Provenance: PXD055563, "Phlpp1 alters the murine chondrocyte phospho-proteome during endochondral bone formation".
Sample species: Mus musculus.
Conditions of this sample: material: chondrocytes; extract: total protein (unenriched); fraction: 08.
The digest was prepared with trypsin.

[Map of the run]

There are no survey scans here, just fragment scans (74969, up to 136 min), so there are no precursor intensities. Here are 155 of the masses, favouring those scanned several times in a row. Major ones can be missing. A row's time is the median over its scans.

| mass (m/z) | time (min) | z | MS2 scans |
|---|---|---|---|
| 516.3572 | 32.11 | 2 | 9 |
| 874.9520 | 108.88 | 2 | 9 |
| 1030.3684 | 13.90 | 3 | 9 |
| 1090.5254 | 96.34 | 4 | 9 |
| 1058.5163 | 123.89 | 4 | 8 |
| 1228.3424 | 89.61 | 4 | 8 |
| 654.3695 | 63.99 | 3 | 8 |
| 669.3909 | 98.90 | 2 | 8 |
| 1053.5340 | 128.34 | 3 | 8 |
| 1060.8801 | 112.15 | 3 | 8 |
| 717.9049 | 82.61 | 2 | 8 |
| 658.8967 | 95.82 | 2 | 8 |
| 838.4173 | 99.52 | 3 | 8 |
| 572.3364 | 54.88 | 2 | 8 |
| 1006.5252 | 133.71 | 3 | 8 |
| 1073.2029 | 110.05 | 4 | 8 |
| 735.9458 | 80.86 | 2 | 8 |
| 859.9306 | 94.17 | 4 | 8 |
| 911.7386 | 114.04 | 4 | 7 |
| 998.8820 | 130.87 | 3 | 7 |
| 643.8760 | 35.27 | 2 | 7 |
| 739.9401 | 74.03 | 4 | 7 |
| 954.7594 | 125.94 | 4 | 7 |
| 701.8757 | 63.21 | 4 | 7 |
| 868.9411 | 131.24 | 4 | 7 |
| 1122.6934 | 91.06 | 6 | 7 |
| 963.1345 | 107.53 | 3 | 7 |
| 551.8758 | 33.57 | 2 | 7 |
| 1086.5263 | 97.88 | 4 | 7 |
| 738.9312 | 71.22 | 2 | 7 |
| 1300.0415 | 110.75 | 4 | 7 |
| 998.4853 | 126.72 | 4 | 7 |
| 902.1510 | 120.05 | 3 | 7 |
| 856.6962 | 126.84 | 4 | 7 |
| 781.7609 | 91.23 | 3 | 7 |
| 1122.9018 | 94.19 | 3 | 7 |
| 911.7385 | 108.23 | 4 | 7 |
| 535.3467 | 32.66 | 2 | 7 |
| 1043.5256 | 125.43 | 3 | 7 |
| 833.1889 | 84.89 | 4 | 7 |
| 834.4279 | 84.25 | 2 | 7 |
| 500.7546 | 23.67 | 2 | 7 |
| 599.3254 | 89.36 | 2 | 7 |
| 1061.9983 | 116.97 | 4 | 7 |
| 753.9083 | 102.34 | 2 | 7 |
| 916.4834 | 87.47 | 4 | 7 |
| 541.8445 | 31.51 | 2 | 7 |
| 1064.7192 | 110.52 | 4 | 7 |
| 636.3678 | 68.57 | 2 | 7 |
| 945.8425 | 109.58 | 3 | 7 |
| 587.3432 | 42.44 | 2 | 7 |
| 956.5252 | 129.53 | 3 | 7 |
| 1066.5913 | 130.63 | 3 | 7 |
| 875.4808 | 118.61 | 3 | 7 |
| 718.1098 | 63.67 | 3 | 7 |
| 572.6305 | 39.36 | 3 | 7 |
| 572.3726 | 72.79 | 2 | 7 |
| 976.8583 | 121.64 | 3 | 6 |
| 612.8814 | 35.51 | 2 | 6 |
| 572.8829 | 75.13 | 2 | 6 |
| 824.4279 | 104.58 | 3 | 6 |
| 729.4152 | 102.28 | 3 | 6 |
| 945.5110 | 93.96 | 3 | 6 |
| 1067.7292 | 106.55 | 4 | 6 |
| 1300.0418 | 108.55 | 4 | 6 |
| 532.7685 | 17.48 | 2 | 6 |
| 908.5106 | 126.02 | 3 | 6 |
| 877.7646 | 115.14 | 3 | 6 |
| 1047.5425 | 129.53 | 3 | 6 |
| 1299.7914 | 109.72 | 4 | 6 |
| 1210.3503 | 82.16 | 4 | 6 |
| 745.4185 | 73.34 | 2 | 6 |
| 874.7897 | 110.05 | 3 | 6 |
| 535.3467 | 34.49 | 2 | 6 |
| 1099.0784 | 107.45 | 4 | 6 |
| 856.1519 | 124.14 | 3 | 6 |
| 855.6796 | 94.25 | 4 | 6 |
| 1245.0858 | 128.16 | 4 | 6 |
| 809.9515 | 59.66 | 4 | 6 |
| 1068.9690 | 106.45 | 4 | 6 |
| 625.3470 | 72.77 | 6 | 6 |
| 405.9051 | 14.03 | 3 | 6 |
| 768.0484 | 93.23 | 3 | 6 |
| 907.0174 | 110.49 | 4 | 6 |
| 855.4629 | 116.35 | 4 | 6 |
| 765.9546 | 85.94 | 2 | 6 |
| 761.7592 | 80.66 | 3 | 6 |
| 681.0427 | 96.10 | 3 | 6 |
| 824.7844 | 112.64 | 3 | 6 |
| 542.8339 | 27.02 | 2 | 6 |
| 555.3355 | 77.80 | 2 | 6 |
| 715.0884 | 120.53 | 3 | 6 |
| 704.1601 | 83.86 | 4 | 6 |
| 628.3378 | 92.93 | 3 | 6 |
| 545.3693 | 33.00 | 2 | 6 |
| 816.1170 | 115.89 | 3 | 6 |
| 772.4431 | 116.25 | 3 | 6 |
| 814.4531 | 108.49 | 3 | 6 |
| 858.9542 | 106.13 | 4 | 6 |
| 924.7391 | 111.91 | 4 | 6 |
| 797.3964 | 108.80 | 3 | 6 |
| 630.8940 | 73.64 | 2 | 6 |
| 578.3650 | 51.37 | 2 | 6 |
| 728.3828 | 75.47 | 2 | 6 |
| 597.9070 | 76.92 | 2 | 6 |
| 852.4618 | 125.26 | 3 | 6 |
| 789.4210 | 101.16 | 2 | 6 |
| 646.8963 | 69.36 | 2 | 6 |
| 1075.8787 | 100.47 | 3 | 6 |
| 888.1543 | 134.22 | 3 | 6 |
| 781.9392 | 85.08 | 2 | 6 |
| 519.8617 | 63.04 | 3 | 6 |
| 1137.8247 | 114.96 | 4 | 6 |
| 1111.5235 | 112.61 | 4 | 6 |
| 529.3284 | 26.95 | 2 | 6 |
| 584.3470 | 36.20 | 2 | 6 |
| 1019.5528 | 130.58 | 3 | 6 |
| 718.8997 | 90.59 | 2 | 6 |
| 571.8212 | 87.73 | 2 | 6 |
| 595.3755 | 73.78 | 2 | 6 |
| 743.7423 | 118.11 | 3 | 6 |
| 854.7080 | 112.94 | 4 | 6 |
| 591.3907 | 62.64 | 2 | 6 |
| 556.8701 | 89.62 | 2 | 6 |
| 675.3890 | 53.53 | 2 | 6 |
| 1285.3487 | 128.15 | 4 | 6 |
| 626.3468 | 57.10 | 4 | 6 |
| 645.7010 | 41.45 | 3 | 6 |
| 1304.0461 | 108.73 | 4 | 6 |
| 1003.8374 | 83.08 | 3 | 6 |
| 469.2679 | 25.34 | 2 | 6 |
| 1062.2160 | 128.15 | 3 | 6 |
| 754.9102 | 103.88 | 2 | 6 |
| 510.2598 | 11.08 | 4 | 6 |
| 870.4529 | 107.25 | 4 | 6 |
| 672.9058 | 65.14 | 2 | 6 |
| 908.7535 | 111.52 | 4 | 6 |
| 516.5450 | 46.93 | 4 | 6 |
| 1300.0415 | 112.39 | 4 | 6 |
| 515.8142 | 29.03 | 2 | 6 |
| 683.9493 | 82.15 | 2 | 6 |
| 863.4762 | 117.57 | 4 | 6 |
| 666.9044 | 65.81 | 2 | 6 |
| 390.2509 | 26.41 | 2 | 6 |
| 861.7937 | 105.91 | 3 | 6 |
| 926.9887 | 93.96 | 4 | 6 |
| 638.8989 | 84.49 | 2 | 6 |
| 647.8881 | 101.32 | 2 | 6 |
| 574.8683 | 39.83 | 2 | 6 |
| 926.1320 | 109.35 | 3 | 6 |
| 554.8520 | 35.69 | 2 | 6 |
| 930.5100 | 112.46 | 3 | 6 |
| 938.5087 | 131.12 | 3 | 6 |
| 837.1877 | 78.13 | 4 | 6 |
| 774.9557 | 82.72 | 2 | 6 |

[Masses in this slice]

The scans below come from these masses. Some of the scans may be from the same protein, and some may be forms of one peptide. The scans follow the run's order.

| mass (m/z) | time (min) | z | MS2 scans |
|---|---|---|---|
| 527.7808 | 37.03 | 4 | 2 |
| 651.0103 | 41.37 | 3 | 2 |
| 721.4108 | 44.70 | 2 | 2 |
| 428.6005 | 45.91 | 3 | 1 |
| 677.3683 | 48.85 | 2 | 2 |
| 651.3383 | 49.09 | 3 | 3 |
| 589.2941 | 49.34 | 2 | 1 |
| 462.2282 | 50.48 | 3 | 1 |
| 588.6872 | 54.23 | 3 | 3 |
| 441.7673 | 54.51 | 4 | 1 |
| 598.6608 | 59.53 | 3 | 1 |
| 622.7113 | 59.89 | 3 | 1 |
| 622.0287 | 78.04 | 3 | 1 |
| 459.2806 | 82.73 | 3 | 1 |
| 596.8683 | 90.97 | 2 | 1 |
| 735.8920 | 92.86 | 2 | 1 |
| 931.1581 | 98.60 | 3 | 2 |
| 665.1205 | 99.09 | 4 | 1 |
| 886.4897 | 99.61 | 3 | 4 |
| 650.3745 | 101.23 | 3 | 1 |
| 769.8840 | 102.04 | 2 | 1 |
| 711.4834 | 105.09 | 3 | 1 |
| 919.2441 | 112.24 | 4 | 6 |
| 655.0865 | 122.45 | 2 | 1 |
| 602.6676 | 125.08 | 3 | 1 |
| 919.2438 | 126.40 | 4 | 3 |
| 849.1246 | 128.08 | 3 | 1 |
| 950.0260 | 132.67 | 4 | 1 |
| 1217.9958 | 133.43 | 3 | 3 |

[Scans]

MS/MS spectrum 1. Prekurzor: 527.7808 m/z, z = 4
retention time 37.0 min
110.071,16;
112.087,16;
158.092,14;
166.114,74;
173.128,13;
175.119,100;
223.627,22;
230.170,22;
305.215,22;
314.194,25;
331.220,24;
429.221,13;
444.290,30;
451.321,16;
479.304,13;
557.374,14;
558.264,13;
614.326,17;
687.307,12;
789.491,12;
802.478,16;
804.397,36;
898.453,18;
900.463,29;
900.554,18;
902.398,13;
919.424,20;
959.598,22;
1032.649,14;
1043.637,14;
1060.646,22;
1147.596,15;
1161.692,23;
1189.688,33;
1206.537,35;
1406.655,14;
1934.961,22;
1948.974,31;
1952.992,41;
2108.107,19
Match: [TMTpro]-RLQSIGTENTEEN[Deamidated]RR, confident, 99%
Assigned peaks: 175.119 y1+, 166.114 y2++, 1206.537 y10+, 1189.688 b8+, 314.194 y2-NH3+, 331.220 y2+, 1161.692 a8+, 959.598 b6+, 1060.646 b7+, 223.627 y3++, 305.215 whole tag, 919.424 y7+, 2108.107 precursor+, 112.087 immonium R-NH3, 557.374 b2-NH3+, 1032.649 a7+, 158.092 y1-NH3+, 1406.655 y12+, 429.221 y3-NH3+, 558.264 y4-NH3+, 902.398 y7-NH3+, 687.307 y5-NH3+, 789.491 b4+

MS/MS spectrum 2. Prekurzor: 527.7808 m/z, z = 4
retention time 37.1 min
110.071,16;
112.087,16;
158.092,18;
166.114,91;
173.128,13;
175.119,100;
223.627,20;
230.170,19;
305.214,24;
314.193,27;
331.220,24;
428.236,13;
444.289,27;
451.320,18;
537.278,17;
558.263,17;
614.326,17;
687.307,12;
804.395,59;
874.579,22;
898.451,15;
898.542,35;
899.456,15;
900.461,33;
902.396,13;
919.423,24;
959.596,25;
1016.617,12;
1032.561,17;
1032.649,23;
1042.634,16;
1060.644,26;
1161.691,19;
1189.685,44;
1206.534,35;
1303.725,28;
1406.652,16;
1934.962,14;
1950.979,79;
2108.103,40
Same precursor as scan 1 and at about the same time. The peaks in common include scan 1's b8+, y1+, y2+, y2++, y3++, y7+, y10+ and y12+.
Match: [TMTpro]-RLQSIGTENTEEN[Deamidated]RR, confident, 99%
Assigned peaks: 175.119 y1+, 166.114 y2++, 1189.685 b8+, 2108.103 precursor+, 1206.534 y10+, 1303.725 b9+, 314.193 y2-NH3+, 1060.644 b7+, 959.596 b6+, 305.214 whole tag, 331.220 y2+, 919.423 y7+, 1032.649 a7+, 223.627 y3++, 1161.691 a8+, 158.092 y1-NH3+, 558.263 y4-NH3+, 112.087 immonium R-NH3, 1406.652 y12+, 1042.634 b7-H2O+, 902.396 y7-NH3+, 428.236 y3-H2O+, 687.307 y5-NH3+

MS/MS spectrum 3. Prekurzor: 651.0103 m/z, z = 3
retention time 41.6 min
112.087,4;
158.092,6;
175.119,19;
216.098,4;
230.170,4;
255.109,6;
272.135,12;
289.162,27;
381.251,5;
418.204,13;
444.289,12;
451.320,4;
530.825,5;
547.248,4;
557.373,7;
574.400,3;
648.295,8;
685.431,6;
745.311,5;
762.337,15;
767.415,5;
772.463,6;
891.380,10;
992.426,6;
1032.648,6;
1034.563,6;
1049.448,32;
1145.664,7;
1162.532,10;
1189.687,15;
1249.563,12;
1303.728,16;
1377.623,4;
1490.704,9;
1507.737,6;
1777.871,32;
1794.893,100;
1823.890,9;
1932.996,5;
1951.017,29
Against scan 1, this peptide measures about 157.09 Da lighter. Recurring here: that scan's b8+ and y1+. Shifted by that mass: scan 1's y7+ to 762.337 (y6+ here), y10+ to 1049.448 (y9+ here), y12+ to 1249.563 (y11+ here).
Match: [TMTpro]-RLQSIGTENTEENR, confident, 99%
Assigned peaks: 1049.448 y9+, 1951.017 precursor+, 289.162 y2+, 175.119 y1+, 1303.728 b9+, 1189.687 b8+, 762.337 y6+, 418.204 y3+, 272.135 y2-NH3+, 1249.563 y11+, 1162.532 y10+, 891.380 y7+, 1490.704 y13+, 648.295 y5+, 557.373 b2-NH3+, 685.431 b3-NH3+, 158.092 y1-NH3+, 772.463 b4-NH3+, 992.426 y8+, 530.825 b7++, 767.415 b11++, 745.311 y6-NH3+, 112.087 immonium R-NH3, 1377.623 y12+, 547.248 y4+, 216.098 int QS, 574.400 b2+

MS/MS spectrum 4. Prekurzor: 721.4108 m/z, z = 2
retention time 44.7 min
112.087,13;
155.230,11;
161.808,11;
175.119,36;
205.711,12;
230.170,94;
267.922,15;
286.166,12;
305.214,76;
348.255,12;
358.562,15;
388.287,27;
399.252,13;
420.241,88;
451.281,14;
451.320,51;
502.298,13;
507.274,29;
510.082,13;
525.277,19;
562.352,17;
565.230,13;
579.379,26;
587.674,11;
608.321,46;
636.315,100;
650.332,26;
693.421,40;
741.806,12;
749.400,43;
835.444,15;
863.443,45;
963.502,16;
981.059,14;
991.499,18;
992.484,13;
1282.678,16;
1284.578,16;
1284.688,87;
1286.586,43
Match: [TMTpro]-DSELNQK[TMTpro], confident, 99%
Assigned peaks: 636.315 b3+, 420.241 b1+, 305.214 whole tag, 451.320 y1+, 608.321 a3+, 863.443 b5+, 749.400 b4+, 693.421 y3+, 507.274 b2+, 579.379 y2+, 991.499 b6+, 562.352 y2-NH3+, 963.502 a6+, 835.444 a5+

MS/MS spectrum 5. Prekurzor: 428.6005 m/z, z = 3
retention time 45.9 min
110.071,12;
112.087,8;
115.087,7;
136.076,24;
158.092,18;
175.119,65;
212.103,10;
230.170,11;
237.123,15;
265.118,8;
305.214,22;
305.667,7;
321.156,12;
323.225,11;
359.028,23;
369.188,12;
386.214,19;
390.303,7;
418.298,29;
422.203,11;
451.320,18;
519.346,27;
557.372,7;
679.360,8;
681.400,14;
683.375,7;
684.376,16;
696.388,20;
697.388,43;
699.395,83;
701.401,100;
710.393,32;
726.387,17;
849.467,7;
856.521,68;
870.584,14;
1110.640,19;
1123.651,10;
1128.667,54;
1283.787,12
Match: [TMTpro]-LRPNIPNR, confident, 99%
Assigned peaks: 175.119 y1+, 710.393 y6+, 418.298 b1+, 305.214 whole tag, 386.214 y3+, 158.092 y1-NH3+, 369.188 y3-NH3+, 1283.787 precursor+, 112.087 immonium R-NH3, 390.303 a1+, 849.467 y7-NH3+, 557.372 b2-NH3+

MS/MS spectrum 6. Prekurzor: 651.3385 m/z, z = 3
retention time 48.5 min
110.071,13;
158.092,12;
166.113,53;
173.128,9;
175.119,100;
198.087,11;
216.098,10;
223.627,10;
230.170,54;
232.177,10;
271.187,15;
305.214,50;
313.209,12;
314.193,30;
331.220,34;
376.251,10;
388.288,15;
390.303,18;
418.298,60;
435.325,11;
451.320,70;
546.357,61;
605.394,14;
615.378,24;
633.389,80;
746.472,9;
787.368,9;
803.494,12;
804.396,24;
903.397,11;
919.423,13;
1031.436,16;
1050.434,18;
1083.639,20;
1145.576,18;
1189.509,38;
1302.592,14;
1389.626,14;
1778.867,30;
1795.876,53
Against scan 1, this peptide measures about 156.10 Da lighter. The peaks in common include that scan's y1+, y2+, y2++, y3++ and y7+. Shifted by that mass: that scan's b4+ to 633.389 (b3+ here), b6+ to 803.494 (b5+ here).
Match: [TMTpro]-LQSIGTENTEEN[Deamidated]RR, fairly confident, 90%; [TMTpro]-LQSIGTEN[Deamidated]TEENRR, doubtful, 10%
Too few site-determining ions to place the modification firmly.
Assigned peaks (first sequence): 175.119 y1+, 633.389 b3+, 546.357 b2+, 418.298 b1+, 166.113 y2++, 305.214 whole tag, 1189.509 y10-NH3+, 331.220 y2+, 314.193 y2-NH3+, 615.378 b3-H2O+, 390.303 a1+, 1031.436 y8-NH3+, 605.394 a3+, 1389.626 y12-NH3+, 1302.592 y11-NH3+, 919.423 y7+, 803.494 b5+, 313.209 y2-H2O+, 158.092 y1-NH3+, 198.087 int QS-H2O, 216.098 int QS, 223.627 y3++, 787.368 y6-H2O+, 746.472 b4+

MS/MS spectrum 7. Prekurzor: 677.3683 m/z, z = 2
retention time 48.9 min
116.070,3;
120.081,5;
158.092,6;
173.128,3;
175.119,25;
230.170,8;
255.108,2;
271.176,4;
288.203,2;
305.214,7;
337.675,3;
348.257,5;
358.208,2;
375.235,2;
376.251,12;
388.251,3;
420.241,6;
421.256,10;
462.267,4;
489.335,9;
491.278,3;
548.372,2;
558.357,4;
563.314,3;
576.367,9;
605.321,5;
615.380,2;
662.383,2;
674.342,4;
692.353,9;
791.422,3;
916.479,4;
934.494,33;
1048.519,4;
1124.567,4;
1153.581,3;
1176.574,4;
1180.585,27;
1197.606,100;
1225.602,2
Match: [TMTpro]-DANSVTSSLR, confident, 99%
Assigned peaks: 934.494 y9+, 175.119 y1+, 692.353 b4+, 305.214 whole tag, 158.092 y1-NH3+, 420.241 b1+, 605.321 b3+, 674.342 b4-H2O+, 916.479 y9-H2O+, 1048.519 b8-H2O+, 271.176 y2-NH3+, 462.267 y4+, 791.422 b5+, 491.278 b2+, 563.314 y5+, 358.208 y3-NH3+, 375.235 y3+, 288.203 y2+, 662.383 y6+

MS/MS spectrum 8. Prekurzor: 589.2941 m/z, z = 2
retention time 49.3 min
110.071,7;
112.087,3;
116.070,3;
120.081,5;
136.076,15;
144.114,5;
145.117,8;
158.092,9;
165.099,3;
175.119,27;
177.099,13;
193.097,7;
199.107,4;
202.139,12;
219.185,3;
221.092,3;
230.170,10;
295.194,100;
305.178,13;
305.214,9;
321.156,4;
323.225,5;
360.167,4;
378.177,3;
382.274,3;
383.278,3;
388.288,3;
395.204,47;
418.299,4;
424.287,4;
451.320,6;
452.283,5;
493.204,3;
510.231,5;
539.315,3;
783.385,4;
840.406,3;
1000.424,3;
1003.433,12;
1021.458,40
Match: [TMTpro]-FSEDGYR, confident, 99%
Assigned peaks: 395.204 y3+, 175.119 y1+, 136.076 immonium Y, 158.092 y1-NH3+, 305.214 whole tag, 452.283 b1+, 120.081 immonium F, 510.231 y4+, 783.385 b4+, 424.287 a1+, 321.156 y2-NH3+, 378.177 y3-NH3+, 112.087 immonium R-NH3, 840.406 b5+, 493.204 y4-NH3+, 539.315 b2+

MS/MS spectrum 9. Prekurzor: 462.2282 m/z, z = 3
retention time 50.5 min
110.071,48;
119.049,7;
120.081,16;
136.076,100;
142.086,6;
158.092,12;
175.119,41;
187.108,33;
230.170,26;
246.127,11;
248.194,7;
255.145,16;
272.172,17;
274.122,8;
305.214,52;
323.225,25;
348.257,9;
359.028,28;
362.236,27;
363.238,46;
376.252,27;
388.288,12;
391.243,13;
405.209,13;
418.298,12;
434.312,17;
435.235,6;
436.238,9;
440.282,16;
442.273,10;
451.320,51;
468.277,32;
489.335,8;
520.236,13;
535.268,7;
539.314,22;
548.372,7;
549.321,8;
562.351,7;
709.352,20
Match: [TMTpro]-YAYYDTER, confident, 99%
Assigned peaks: 136.076 immonium Y, 305.214 whole tag, 175.119 y1+, 468.277 b1+, 539.314 b2+, 440.282 a1+, 405.209 y3+, 520.236 y4+, 158.092 y1-NH3+

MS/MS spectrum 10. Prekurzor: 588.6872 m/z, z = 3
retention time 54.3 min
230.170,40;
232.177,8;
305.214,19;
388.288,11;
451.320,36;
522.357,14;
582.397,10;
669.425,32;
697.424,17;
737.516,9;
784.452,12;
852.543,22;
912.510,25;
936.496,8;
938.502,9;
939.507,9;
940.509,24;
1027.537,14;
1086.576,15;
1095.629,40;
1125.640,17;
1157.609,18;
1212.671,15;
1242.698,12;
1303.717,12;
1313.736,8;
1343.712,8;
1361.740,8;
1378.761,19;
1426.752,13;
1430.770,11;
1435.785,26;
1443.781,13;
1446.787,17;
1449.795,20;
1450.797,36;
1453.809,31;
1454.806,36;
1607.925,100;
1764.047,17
Match: [TMTpro]-K[TMTpro]DGADFAK[TMTpro], confident, 99%
Assigned peaks: 1095.629 b5+, 451.320 y1+, 669.425 y3+, 912.510 y6+, 852.543 b2+, 305.214 whole tag, 1764.047 precursor+, 1027.537 y7+, 522.357 y2+, 1242.698 b6+, 784.452 y4+, 737.516 b1+, 1313.736 b7+

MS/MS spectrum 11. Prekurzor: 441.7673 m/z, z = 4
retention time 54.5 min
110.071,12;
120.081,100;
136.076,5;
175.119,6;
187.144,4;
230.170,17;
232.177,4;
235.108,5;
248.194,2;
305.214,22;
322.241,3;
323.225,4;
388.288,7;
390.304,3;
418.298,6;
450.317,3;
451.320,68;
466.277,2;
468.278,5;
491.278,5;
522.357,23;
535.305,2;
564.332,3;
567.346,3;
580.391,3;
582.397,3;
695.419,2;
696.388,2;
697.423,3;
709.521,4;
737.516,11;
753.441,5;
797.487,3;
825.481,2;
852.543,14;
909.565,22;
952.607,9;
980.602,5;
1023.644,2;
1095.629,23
Same neutral mass as scan 10, in a different charge state and at about the same time. Recurring here: that scan's b1+, b2+, b5+, y1+ and y2+.
Match: [TMTpro]-K[TMTpro]DGADFAK[TMTpro], confident, 99%
Assigned peaks: 120.081 immonium F, 451.320 y1+, 1095.629 b5+, 522.357 y2+, 909.565 b3+, 305.214 whole tag, 852.543 b2+, 737.516 b1+, 952.607 a4+, 980.602 b4+, 709.521 a1+

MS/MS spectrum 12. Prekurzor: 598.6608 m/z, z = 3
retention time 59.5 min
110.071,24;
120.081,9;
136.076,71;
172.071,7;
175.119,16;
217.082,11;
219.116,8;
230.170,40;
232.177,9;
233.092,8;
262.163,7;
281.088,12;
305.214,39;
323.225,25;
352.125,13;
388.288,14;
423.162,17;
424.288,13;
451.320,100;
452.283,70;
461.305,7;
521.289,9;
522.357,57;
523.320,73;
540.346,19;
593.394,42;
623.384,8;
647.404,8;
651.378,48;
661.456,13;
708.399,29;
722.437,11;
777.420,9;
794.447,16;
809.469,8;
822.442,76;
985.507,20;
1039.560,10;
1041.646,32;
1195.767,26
Match: [TMTpro]-FAQGNYSEAAK[TMTpro], confident, 99%
Assigned peaks: 451.320 y1+, 822.442 b5+, 523.320 b2+, 136.076 immonium Y, 452.283 b1+, 522.357 y2+, 651.378 b3+, 593.394 y3+, 305.214 whole tag, 708.399 b4+, 985.507 b6+, 794.447 a5+, 424.288 a1+, 722.437 y4+, 217.082 int SE, 120.081 immonium F, 809.469 y5+, 623.384 a3+, 172.071 int GN

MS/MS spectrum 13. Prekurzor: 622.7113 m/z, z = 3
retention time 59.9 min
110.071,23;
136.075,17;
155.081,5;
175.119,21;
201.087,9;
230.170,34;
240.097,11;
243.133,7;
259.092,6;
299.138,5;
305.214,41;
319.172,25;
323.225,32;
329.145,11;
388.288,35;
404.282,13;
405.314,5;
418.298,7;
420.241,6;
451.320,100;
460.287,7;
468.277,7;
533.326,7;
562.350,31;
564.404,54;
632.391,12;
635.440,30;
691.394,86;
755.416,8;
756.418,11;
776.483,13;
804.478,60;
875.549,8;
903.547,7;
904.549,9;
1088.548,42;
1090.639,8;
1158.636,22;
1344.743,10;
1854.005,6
Match: K[TMTpro]EELVAEQALK[TMTpro], leaning, 65%; K[TMTpro]EELVAEQAIK[TMTpro], doubtful, 30%
The sequence fits with Ile and with Leu.
Assigned peaks (first sequence): 451.320 y1+, 691.394 b3+, 804.478 b4+, 564.404 y2+, 305.214 whole tag, 562.350 b2+, 635.440 y3+, 776.483 a4+, 329.145 int AEQ, 201.087 int AE, 875.549 a5+, 903.547 b5+, 243.133 int EL, 259.092 int EE, 405.314 a1+

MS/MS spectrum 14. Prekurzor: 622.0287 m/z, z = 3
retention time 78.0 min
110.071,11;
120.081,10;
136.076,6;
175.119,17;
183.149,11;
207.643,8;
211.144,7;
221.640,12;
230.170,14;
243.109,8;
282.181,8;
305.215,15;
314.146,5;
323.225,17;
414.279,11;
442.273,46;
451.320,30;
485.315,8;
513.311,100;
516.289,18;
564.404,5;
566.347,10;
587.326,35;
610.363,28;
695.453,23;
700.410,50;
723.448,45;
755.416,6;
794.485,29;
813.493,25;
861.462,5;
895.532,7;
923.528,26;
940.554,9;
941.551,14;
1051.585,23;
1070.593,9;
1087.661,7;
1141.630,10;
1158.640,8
Match: [TMTpro]-HAPLAEQILAGNAVR, confident, 99%
Assigned peaks: 513.311 b2+, 700.410 y7+, 442.273 b1+, 723.448 b4+, 587.326 y6+, 794.485 b5+, 610.363 b3+, 923.528 b6+, 813.493 y8+, 1051.585 b7+, 695.453 a4+, 516.289 y5+, 175.119 y1+, 305.215 whole tag, 941.551 y9+, 221.640 b1++, 110.071 immonium H, 183.149 int PL-CO, 414.279 a1+, 1141.630 y11+, 1070.593 y10+, 243.109 int AGN, 485.315 a2+, 282.181 int APL, 211.144 int PL, 895.532 a6+, 314.146 int AGNA

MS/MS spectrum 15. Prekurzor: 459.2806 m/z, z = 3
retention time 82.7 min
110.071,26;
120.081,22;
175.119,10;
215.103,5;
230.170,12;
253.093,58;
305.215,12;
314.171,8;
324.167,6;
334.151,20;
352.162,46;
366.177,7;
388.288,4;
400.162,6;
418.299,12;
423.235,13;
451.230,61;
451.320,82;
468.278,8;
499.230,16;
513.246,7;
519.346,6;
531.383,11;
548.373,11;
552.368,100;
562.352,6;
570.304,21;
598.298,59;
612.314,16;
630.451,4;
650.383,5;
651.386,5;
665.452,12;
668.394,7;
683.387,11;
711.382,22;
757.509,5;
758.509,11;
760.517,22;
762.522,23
Match: HDVVFLITK[TMTpro], confident, 99%
Assigned peaks: 552.368 y2+, 451.320 y1+, 451.230 b4+, 598.298 b5+, 253.093 b2+, 352.162 b3+, 110.071 immonium H, 120.081 immonium F, 711.382 b6+, 570.304 a5+, 334.151 b3-H2O+, 423.235 a4+, 665.452 y3+, 305.215 whole tag, 683.387 a6+, 314.171 int DVV, 324.167 a3+, 215.103 int DV

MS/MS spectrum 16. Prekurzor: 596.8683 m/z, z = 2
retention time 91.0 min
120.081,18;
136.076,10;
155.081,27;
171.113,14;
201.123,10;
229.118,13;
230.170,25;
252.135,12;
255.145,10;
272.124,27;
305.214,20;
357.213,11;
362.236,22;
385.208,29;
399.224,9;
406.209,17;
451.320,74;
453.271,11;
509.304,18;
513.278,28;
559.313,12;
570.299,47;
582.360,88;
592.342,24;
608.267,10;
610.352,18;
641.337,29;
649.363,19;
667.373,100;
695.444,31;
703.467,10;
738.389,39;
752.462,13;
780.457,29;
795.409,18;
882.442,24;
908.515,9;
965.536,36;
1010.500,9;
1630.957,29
Match: IGVDLIMK[TMTpro], confident, 99%
Assigned peaks: 582.360 y2+, 451.320 y1+, 695.444 y3+, 385.208 b4+, 272.124 int GVD, 305.214 whole tag, 171.113 b2+, 357.213 a4+

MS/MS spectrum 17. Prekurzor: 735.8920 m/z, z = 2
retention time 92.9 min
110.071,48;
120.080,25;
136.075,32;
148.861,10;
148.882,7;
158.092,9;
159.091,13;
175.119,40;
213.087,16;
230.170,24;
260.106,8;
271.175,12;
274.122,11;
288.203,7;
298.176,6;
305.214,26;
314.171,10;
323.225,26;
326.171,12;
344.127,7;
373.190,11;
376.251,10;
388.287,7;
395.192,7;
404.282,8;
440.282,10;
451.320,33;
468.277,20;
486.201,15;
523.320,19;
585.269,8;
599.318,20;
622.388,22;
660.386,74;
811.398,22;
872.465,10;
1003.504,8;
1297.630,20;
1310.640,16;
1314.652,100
Match: [TMTpro]-YMPDIC[Carbamidomethyl]VIR, confident, 99%
Assigned peaks: 660.386 y5+, 175.119 y1+, 136.075 immonium Y, 305.214 whole tag, 811.398 b4+, 599.318 b2+, 468.277 b1+, 486.201 int PDIC[Carbamidomethyl], 326.171 int PDI, 271.175 y2-NH3+, 373.190 int IC[Carbamidomethyl]V, 440.282 a1+, 872.465 y7+, 158.092 y1-NH3+, 585.269 int PDIC[Carbamidomethyl]V, 1003.504 y8+, 344.127 int MPD, 288.203 y2+

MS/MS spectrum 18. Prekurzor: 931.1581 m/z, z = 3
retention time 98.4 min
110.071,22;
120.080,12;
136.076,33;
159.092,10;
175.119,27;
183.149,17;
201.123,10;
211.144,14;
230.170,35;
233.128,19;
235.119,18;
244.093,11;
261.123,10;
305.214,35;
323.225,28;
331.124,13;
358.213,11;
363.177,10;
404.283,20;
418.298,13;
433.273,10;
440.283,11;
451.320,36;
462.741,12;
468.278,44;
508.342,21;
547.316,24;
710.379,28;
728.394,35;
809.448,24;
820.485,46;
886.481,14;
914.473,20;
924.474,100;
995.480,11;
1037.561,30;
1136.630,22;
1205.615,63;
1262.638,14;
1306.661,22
Match: [TMTpro]-QNYVDLVSSLSSSSEAPSQGK[TMTpro], confident, 99%
Assigned peaks: 924.474 b5+, 820.485 y5+, 451.320 y1+, 305.214 whole tag, 136.076 immonium Y, 1037.561 b6+, 710.379 b3+, 547.316 b2+, 809.448 b4+, 1136.630 b7+, 508.342 y2+, 433.273 b1+

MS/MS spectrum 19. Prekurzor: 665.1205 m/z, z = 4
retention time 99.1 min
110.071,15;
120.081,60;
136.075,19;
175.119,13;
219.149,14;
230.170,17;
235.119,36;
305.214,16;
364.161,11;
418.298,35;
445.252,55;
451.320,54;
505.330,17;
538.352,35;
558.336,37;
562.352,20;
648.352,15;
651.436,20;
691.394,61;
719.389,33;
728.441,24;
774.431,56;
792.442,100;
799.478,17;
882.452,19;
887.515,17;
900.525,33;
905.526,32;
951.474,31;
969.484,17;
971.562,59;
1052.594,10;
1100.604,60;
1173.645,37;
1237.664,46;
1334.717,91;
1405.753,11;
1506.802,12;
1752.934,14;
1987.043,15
Match: [TMTpro]-ISGETIFVTAPHEATAGIIGVNR, confident, 99%
Assigned peaks: 792.442 b5+, 1334.717 y13+, 691.394 b4+, 120.081 immonium F, 1100.604 y11+, 971.562 y10+, 774.431 b5-H2O+, 445.252 y4+, 1237.664 y12+, 558.336 y5+, 235.119 int PH, 418.298 b1+, 900.525 y9+, 905.526 b6+, 728.441 y7+, 562.352 b3+, 887.515 b6-H2O+, 799.478 y8+, 505.330 b2+, 305.214 whole tag, 1987.043 b17+, 110.071 immonium H, 1752.934 y17+, 175.119 y1+, 1506.802 y15+, 364.161 int PHE, 1405.753 y14+, 1052.594 b7+

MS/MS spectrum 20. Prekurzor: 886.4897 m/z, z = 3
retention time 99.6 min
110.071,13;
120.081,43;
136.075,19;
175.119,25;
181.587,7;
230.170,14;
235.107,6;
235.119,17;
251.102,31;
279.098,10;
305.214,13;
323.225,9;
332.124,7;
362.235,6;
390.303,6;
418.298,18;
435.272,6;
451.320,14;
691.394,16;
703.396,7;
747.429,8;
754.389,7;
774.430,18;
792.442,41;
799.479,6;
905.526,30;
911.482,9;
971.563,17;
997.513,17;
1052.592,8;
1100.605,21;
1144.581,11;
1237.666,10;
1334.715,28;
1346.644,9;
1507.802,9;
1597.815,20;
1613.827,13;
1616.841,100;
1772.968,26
Same neutral mass as scan 19, at another charge and at about the same time. Recurring here: that scan's b6+, b7+, y1+, y8+, y10+, y11+, y12+ and y13+.
Match: [TMTpro]-ISGETIFVTAPHEATAGIIGVNR, confident, 99%
Assigned peaks: 120.081 immonium F, 792.442 b5+, 905.526 b6+, 1334.715 y13+, 175.119 y1+, 1100.605 y11+, 418.298 b1+, 774.430 b5-H2O+, 971.563 y10+, 235.119 int PH, 691.394 b4+, 305.214 whole tag, 110.071 immonium H, 1237.666 y12+, 1052.592 b7+, 799.479 y8+, 390.303 a1+

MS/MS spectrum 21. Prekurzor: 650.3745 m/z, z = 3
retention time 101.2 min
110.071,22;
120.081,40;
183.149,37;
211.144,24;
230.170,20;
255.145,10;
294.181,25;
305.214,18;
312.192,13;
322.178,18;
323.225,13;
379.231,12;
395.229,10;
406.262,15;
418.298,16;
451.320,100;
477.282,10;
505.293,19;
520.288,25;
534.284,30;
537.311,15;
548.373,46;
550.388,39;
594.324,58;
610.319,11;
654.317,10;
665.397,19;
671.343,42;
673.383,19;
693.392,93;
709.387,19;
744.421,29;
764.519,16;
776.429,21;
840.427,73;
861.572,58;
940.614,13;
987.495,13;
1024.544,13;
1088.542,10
Match: [TMTpro]-TMGVM[Oxidation]FTPLTVK[TMTpro], confident, 98%
Assigned peaks: 451.320 y1+, 693.392 b4+, 840.427 b5+, 594.324 b3+, 861.572 y5+, 120.081 immonium F, 550.388 y2+, 183.149 int PL-CO, 294.181 int TPL-H2O, 211.144 int PL, 776.429 b5-CH4SO+, 665.397 a4+, 305.214 whole tag, 764.519 y4+, 406.262 b1+, 1024.544 b7-CH4SO+, 987.495 b6+, 312.192 int TPL, 1088.542 b7+

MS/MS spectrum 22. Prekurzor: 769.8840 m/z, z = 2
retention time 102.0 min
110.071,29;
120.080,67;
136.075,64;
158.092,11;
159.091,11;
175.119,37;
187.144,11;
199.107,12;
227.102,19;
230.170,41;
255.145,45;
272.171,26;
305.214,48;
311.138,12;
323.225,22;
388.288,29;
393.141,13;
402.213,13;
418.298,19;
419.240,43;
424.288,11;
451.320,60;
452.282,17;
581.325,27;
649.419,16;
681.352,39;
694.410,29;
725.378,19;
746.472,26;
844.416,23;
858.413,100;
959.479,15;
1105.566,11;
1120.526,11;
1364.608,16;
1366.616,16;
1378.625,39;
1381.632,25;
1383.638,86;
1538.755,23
Match: [TMTpro]-FNDYFEFPR, confident, 99%
Assigned peaks: 858.413 y6+, 120.080 immonium F, 136.075 immonium Y, 305.214 whole tag, 255.145 y2-NH3+, 419.240 y3+, 681.352 b3+, 175.119 y1+, 272.171 y2+, 1538.755 precursor+, 844.416 b4+, 452.282 b1+, 402.213 y3-NH3+, 393.141 int NDY, 311.138 int YF, 158.092 y1-NH3+, 1120.526 b6+, 424.288 a1+

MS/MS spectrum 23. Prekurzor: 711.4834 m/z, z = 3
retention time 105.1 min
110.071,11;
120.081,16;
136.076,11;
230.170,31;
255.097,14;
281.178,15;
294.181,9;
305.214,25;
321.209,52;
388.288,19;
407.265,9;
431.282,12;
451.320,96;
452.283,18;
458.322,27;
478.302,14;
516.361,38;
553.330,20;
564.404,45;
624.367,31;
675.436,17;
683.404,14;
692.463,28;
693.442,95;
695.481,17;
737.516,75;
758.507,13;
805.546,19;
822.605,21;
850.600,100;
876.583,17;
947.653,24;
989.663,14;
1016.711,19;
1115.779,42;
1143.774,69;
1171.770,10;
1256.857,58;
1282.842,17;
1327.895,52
Match: [TMTpro]-K[TMTpro]LPPVLAIQLK[TMTpro], confident, 99%
Assigned peaks: 850.600 b2+, 451.320 y1+, 737.516 b1+, 1143.774 b5+, 1256.857 b6+, 1327.895 b7+, 564.404 y2+, 1115.779 a5+, 692.463 y3+, 305.214 whole tag, 947.653 b3+, 822.605 a2+, 805.546 y4+, 1282.842 y9+, 876.583 y5+, 675.436 y3-NH3+, 478.302 int PPVLA, 989.663 y6+, 294.181 int PPV, 407.265 int LPPV

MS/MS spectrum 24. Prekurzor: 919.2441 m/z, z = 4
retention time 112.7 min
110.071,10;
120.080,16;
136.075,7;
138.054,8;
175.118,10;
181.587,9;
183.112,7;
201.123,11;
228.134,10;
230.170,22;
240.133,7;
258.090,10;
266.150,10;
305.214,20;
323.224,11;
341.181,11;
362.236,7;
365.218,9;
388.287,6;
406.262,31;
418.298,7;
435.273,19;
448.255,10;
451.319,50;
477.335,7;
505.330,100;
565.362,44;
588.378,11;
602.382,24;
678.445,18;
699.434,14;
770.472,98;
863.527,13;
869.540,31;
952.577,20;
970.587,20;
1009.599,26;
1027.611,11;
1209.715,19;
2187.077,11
Match: [TMTpro]-TVPPAVTGVTFLSGGQSEEEASINLNAINK[TMTpro], carrying a sodium ion in place of a proton (+21.982 Da) at an undetermined site, tentative, 40%; something unlisted, tentative, 60%
Assigned peaks: 505.330 b2+, 770.472 b5+, 451.319 y1+, 565.362 y2+, 406.262 b1+, 869.540 b6+, 1009.599 b8-H2O+, 602.382 b3+, 305.214 whole tag, 952.577 b7-H2O+, 970.587 b7+, 1209.715 b10-H2O+, 678.445 y3+, 120.080 immonium F, 699.434 b4+, 863.527 y5+, 201.123 int VT, 1027.611 b8+, 2187.077 y18+, 228.134 int IN, 266.150 int PPA, 365.218 int VPPA, 477.335 a2+, 183.112 int VT-H2O

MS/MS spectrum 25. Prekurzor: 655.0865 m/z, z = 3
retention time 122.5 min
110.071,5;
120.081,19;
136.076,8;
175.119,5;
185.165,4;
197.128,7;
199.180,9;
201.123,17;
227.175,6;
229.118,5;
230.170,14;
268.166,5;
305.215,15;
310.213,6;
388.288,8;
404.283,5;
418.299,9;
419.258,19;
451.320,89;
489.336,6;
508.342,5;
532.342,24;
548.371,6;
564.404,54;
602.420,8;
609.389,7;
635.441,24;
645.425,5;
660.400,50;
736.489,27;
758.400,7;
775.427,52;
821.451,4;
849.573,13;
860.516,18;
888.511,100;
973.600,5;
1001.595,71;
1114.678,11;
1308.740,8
Match: [TMTpro]-NLQN[Deamidated]LLILTAIK[TMTpro], confident, 99%
Assigned peaks: 888.511 b5+, 451.320 y1+, 1001.595 b6+, 564.404 y2+, 775.427 b4+, 660.400 b3+, 736.489 y4+, 635.441 y3+, 532.342 b2+, 419.258 b1+, 860.516 a5+, 201.123 int N[Deamidated]L-CO, 305.215 whole tag, 849.573 y5+, 1114.678 b7+, 199.180 int LL-CO, 758.400 b4-NH3+, 227.175 int LL, 973.600 a6+, 229.118 int N[Deamidated]L

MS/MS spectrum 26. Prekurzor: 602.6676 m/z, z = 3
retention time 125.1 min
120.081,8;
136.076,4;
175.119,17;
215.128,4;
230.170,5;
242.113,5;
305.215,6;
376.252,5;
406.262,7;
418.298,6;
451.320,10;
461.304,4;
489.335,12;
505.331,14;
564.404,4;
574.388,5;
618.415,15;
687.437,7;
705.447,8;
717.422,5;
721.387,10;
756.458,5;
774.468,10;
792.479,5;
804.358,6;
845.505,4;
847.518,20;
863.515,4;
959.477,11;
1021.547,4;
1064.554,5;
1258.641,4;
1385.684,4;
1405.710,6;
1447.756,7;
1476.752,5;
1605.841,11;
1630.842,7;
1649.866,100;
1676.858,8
Match: [TMTpro]-VGYTPDWIFLLR with a sodium ion in place of a proton (+21.982 Da); the site is not settled, tentative, 40%; something unlisted, tentative, 60%
Assigned peaks: 847.518 y6+, 175.119 y1+, 959.477 b6+, 120.081 immonium F, 1405.710 b9+, 305.215 whole tag, 1064.554 y8-NH3+, 1385.684 y11-NH3+, 461.304 b2+, 1258.641 b8+, 136.076 immonium Y

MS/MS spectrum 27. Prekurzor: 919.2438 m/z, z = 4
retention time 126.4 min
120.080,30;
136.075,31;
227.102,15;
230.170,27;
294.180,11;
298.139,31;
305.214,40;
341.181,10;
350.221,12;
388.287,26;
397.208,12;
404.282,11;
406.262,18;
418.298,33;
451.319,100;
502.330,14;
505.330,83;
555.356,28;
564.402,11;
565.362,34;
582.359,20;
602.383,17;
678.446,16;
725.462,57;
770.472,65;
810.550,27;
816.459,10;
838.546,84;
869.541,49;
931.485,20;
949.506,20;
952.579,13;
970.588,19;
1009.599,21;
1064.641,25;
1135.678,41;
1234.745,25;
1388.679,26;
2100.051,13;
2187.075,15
Match: [TMTpro]-TVPPAVTGVTFLSGGQSEEEASINLNAINK[TMTpro] with a sodium ion in place of a proton (+21.982 Da) (unlocalised), tentative, 40%; something unlisted, tentative, 60%
Assigned peaks: 451.319 y1+, 505.330 b2+, 770.472 b5+, 869.541 b6+, 305.214 whole tag, 565.362 y2+, 120.080 immonium F, 1009.599 b8-H2O+, 970.588 b7+, 406.262 b1+, 602.383 b3+, 678.446 y3+, 2187.075 y18+, 2100.051 y17+, 952.579 b7-H2O+, 294.180 int VPP

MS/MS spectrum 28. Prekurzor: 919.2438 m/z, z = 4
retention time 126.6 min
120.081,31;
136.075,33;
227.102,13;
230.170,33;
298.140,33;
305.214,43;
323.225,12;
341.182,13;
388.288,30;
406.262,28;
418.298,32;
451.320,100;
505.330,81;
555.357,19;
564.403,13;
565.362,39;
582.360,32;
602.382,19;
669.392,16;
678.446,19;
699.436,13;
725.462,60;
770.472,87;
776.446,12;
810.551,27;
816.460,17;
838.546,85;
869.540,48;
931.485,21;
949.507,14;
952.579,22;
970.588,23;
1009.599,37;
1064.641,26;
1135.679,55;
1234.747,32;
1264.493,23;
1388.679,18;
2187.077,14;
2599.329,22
Match: [TMTpro]-TVPPAVTGVTFLSGGQSEEEASINLNAINK[TMTpro] + a sodium ion in place of a proton (+21.982 Da) (site open), tentative, 40%; something unlisted, tentative, 60%
Assigned peaks: 451.320 y1+, 770.472 b5+, 505.330 b2+, 869.540 b6+, 305.214 whole tag, 565.362 y2+, 1009.599 b8-H2O+, 120.081 immonium F, 406.262 b1+, 970.588 b7+, 952.579 b7-H2O+, 678.446 y3+, 602.382 b3+, 2187.077 y18+, 699.436 b4+

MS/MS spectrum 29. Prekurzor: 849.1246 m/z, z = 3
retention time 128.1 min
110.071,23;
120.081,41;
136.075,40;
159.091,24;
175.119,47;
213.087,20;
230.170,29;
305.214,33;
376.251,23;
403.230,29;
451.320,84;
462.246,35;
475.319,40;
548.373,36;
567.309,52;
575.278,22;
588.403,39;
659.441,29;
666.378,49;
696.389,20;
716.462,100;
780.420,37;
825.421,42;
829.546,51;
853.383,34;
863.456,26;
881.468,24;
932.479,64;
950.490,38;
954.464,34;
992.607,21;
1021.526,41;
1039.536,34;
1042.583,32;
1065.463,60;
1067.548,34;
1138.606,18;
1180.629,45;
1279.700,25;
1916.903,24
Match: [TMTpro]-FDVNTSAVQVLIEHIGN[Deamidated]LDR, confident, 98%
Assigned peaks: 567.309 b2+, 666.378 b3+, 175.119 y1+, 1180.629 y10+, 825.421 y7+, 1021.526 b7-H2O+, 120.081 immonium F, 950.490 b6-H2O+, 780.420 b4+, 954.464 y8+, 1067.548 y9+, 1039.536 b7+, 305.214 whole tag, 403.230 y3+, 863.456 b5-H2O+, 1279.700 y11+, 881.468 b5+, 110.071 immonium H, 575.278 y5+, 1138.606 b8+

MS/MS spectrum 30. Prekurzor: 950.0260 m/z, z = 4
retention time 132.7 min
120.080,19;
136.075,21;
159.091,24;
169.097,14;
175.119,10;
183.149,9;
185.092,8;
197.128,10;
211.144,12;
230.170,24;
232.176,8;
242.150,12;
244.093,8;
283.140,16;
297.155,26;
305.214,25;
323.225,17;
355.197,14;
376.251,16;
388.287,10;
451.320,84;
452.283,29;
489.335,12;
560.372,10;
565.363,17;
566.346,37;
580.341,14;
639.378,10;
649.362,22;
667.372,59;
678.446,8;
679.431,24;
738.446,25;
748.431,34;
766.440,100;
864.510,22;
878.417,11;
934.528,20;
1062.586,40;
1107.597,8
Match: [TMTpro]-FQSVPAQPGQTSPLLQYFGILLDQGQLN[Deamidated]K[TMTpro], fairly confident, 85%; something unlisted, doubtful, 15%
Assigned peaks: 766.440 b4+, 451.320 y1+, 667.372 b3+, 1062.586 b7+, 566.346 y2+, 748.431 b4-H2O+, 452.283 b1+, 297.155 int PAQ, 738.446 a4+, 305.214 whole tag, 679.431 y3+, 649.362 b3-H2O+, 864.510 y5+, 136.075 immonium Y, 934.528 b6+, 120.080 immonium F, 283.140 int QPG, 580.341 b2+, 169.097 int PA, 355.197 int SVPA, 211.144 int PL, 242.150 int LQ, 197.128 int VP, 639.378 a3+, 183.149 int PL-CO, 185.092 int SP, 244.093 int DQ, 1107.597 y7+

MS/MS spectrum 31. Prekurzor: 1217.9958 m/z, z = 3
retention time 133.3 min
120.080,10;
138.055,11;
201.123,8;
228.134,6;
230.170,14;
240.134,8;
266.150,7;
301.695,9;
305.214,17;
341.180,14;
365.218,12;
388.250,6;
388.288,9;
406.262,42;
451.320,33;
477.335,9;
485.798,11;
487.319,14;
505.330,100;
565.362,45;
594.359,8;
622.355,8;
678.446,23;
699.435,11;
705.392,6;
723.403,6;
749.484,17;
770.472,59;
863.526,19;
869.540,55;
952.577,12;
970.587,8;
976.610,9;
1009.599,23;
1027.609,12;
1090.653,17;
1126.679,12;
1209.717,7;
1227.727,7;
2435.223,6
Match: [TMTpro]-TVPPAVTGVTFLSGGQSEEEASINLNAINK[TMTpro], confident, 99%
Assigned peaks: 505.330 b2+, 770.472 b5+, 869.540 b6+, 565.362 y2+, 406.262 b1+, 451.320 y1+, 1009.599 b8-H2O+, 678.446 y3+, 863.526 y5+, 305.214 whole tag, 749.484 y4+, 1090.653 y7+, 487.319 b2-H2O+, 952.577 b7-H2O+, 1126.679 b9+, 1027.609 b8+, 365.218 int VPPA, 699.435 b4+, 120.080 immonium F, 976.610 y6+, 477.335 a2+, 201.123 int VT, 970.587 b7+, 1227.727 b10+, 266.150 int PPA, 1209.717 b10-H2O+, 228.134 int IN

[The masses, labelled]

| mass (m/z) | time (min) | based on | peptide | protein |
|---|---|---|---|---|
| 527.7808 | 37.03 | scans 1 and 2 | [TMTpro]-RLQSIGTENTEEN[Deamidated]RR | Aldoa |
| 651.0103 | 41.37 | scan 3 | [TMTpro]-RLQSIGTENTEENR | Aldoa |
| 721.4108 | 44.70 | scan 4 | [TMTpro]-DSELNQK[TMTpro] | Smc1a |
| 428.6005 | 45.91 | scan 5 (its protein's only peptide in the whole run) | [TMTpro]-LRPNIPNR | Tgfbr1 (rests on one peptide) |
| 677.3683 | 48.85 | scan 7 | [TMTpro]-DANSVTSSLR | Bzw2 |
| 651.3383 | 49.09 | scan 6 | [TMTpro]-LQSIGTENTEEN[Deamidated]RR (site uncertain) | Aldoa |
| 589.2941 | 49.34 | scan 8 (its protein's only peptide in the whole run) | [TMTpro]-FSEDGYR | Fzd2 (rests on one peptide) |
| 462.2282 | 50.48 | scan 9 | [TMTpro]-YAYYDTER | Eif3f |
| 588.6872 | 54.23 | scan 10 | [TMTpro]-K[TMTpro]DGADFAK[TMTpro] | Aldoa (or a close relative) |
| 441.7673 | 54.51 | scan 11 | [TMTpro]-K[TMTpro]DGADFAK[TMTpro] | Aldoa (or a close relative) |
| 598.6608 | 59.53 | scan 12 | [TMTpro]-FAQGNYSEAAK[TMTpro] | Cltc |
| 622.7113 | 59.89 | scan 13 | K[TMTpro]EELVAEQALK[TMTpro] (I or L uncertain) | Bzw2 (or a close relative) |
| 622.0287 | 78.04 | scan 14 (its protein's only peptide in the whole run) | [TMTpro]-HAPLAEQILAGNAVR | Bysl (rests on one peptide) |
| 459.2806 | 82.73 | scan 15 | HDVVFLITK[TMTpro] | Cltc |
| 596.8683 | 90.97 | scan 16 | IGVDLIMK[TMTpro] | Eif3f |
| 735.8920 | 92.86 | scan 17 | [TMTpro]-YMPDIC[Carbamidomethyl]VIR | Usp9x |
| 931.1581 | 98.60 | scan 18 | [TMTpro]-QNYVDLVSSLSSSSEAPSQGK[TMTpro] | Eci2 |
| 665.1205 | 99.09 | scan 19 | [TMTpro]-ISGETIFVTAPHEATAGIIGVNR | Cltc |
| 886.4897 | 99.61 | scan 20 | [TMTpro]-ISGETIFVTAPHEATAGIIGVNR | Cltc |
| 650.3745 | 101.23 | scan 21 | [TMTpro]-TMGVM[Oxidation]FTPLTVK[TMTpro] | Eif3f |
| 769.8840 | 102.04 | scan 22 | [TMTpro]-FNDYFEFPR | Usp9x (or a close relative) |
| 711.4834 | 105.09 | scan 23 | [TMTpro]-K[TMTpro]LPPVLAIQLK[TMTpro] | Usp9x |
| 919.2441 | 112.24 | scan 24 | [TMTpro]-TVPPAVTGVTFLSGGQSEEEASINLNAINK[TMTpro] plus a sodium ion in place of a proton (+21.982 Da), site not determined (only a guess) | Aldoa, if the peptide is right |
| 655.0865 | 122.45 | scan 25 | [TMTpro]-NLQN[Deamidated]LLILTAIK[TMTpro] | Cltc |
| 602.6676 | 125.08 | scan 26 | [TMTpro]-VGYTPDWIFLLR + a sodium ion in place of a proton (+21.982 Da) (site open) (only a guess) | Cltc, if the peptide is right |
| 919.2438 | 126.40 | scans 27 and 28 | [TMTpro]-TVPPAVTGVTFLSGGQSEEEASINLNAINK[TMTpro] + a sodium ion in place of a proton (+21.982 Da) (site open) (only a guess) | Aldoa, if the peptide is right |
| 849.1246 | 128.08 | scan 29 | [TMTpro]-FDVNTSAVQVLIEHIGN[Deamidated]LDR | Cltc |
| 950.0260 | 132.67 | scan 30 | [TMTpro]-FQSVPAQPGQTSPLLQYFGILLDQGQLN[Deamidated]K[TMTpro] | Cltc |
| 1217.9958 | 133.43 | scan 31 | [TMTpro]-TVPPAVTGVTFLSGGQSEEEASINLNAINK[TMTpro] | Aldoa |

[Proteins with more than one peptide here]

- Scans 1, 2, 3, 6, 10, 11 and 31: 5 peptides of Fructose-bisphosphate aldolase A (Aldoa, P05064). These scans cover residues 43-57, 140-147 and 260-289 of its 364 residues. 1 of the peptides could also come from a close relative. Scans 24, 27 and 28 may belong here too.
- Scans 7 and 13: 2 peptides of eIF5-mimic protein 1 (Bzw2, Q91VK1). These scans cover residues 199-208 and 310-320 of its 419 residues. 1 of the peptides could also come from a close relative.
- Scans 9, 16 and 21: 3 peptides of Eukaryotic translation initiation factor 3 subunit F (Eif3f, Q9DCH4). These scans cover residues 231-258 of its 361 residues.
- Scans 12, 15, 19, 20, 25, 29 and 30: 6 peptides of Clathrin heavy chain 1 (Cltc, Q68FD5). These scans cover residues 270-278, 298-320, 372-382, 401-429, 1023-1034 and 1075-1094 of its 1675 residues. Scan 26 may belong here too.
- Scans 17, 22 and 23: 3 peptides of Ubiquitin carboxyl-terminal hydrolase 9X (Usp9x, P70398). These scans cover residues 1232-1240, 1788-1798 and 1812-1820 of its 2559 residues. 1 of the peptides could also come from a close relative.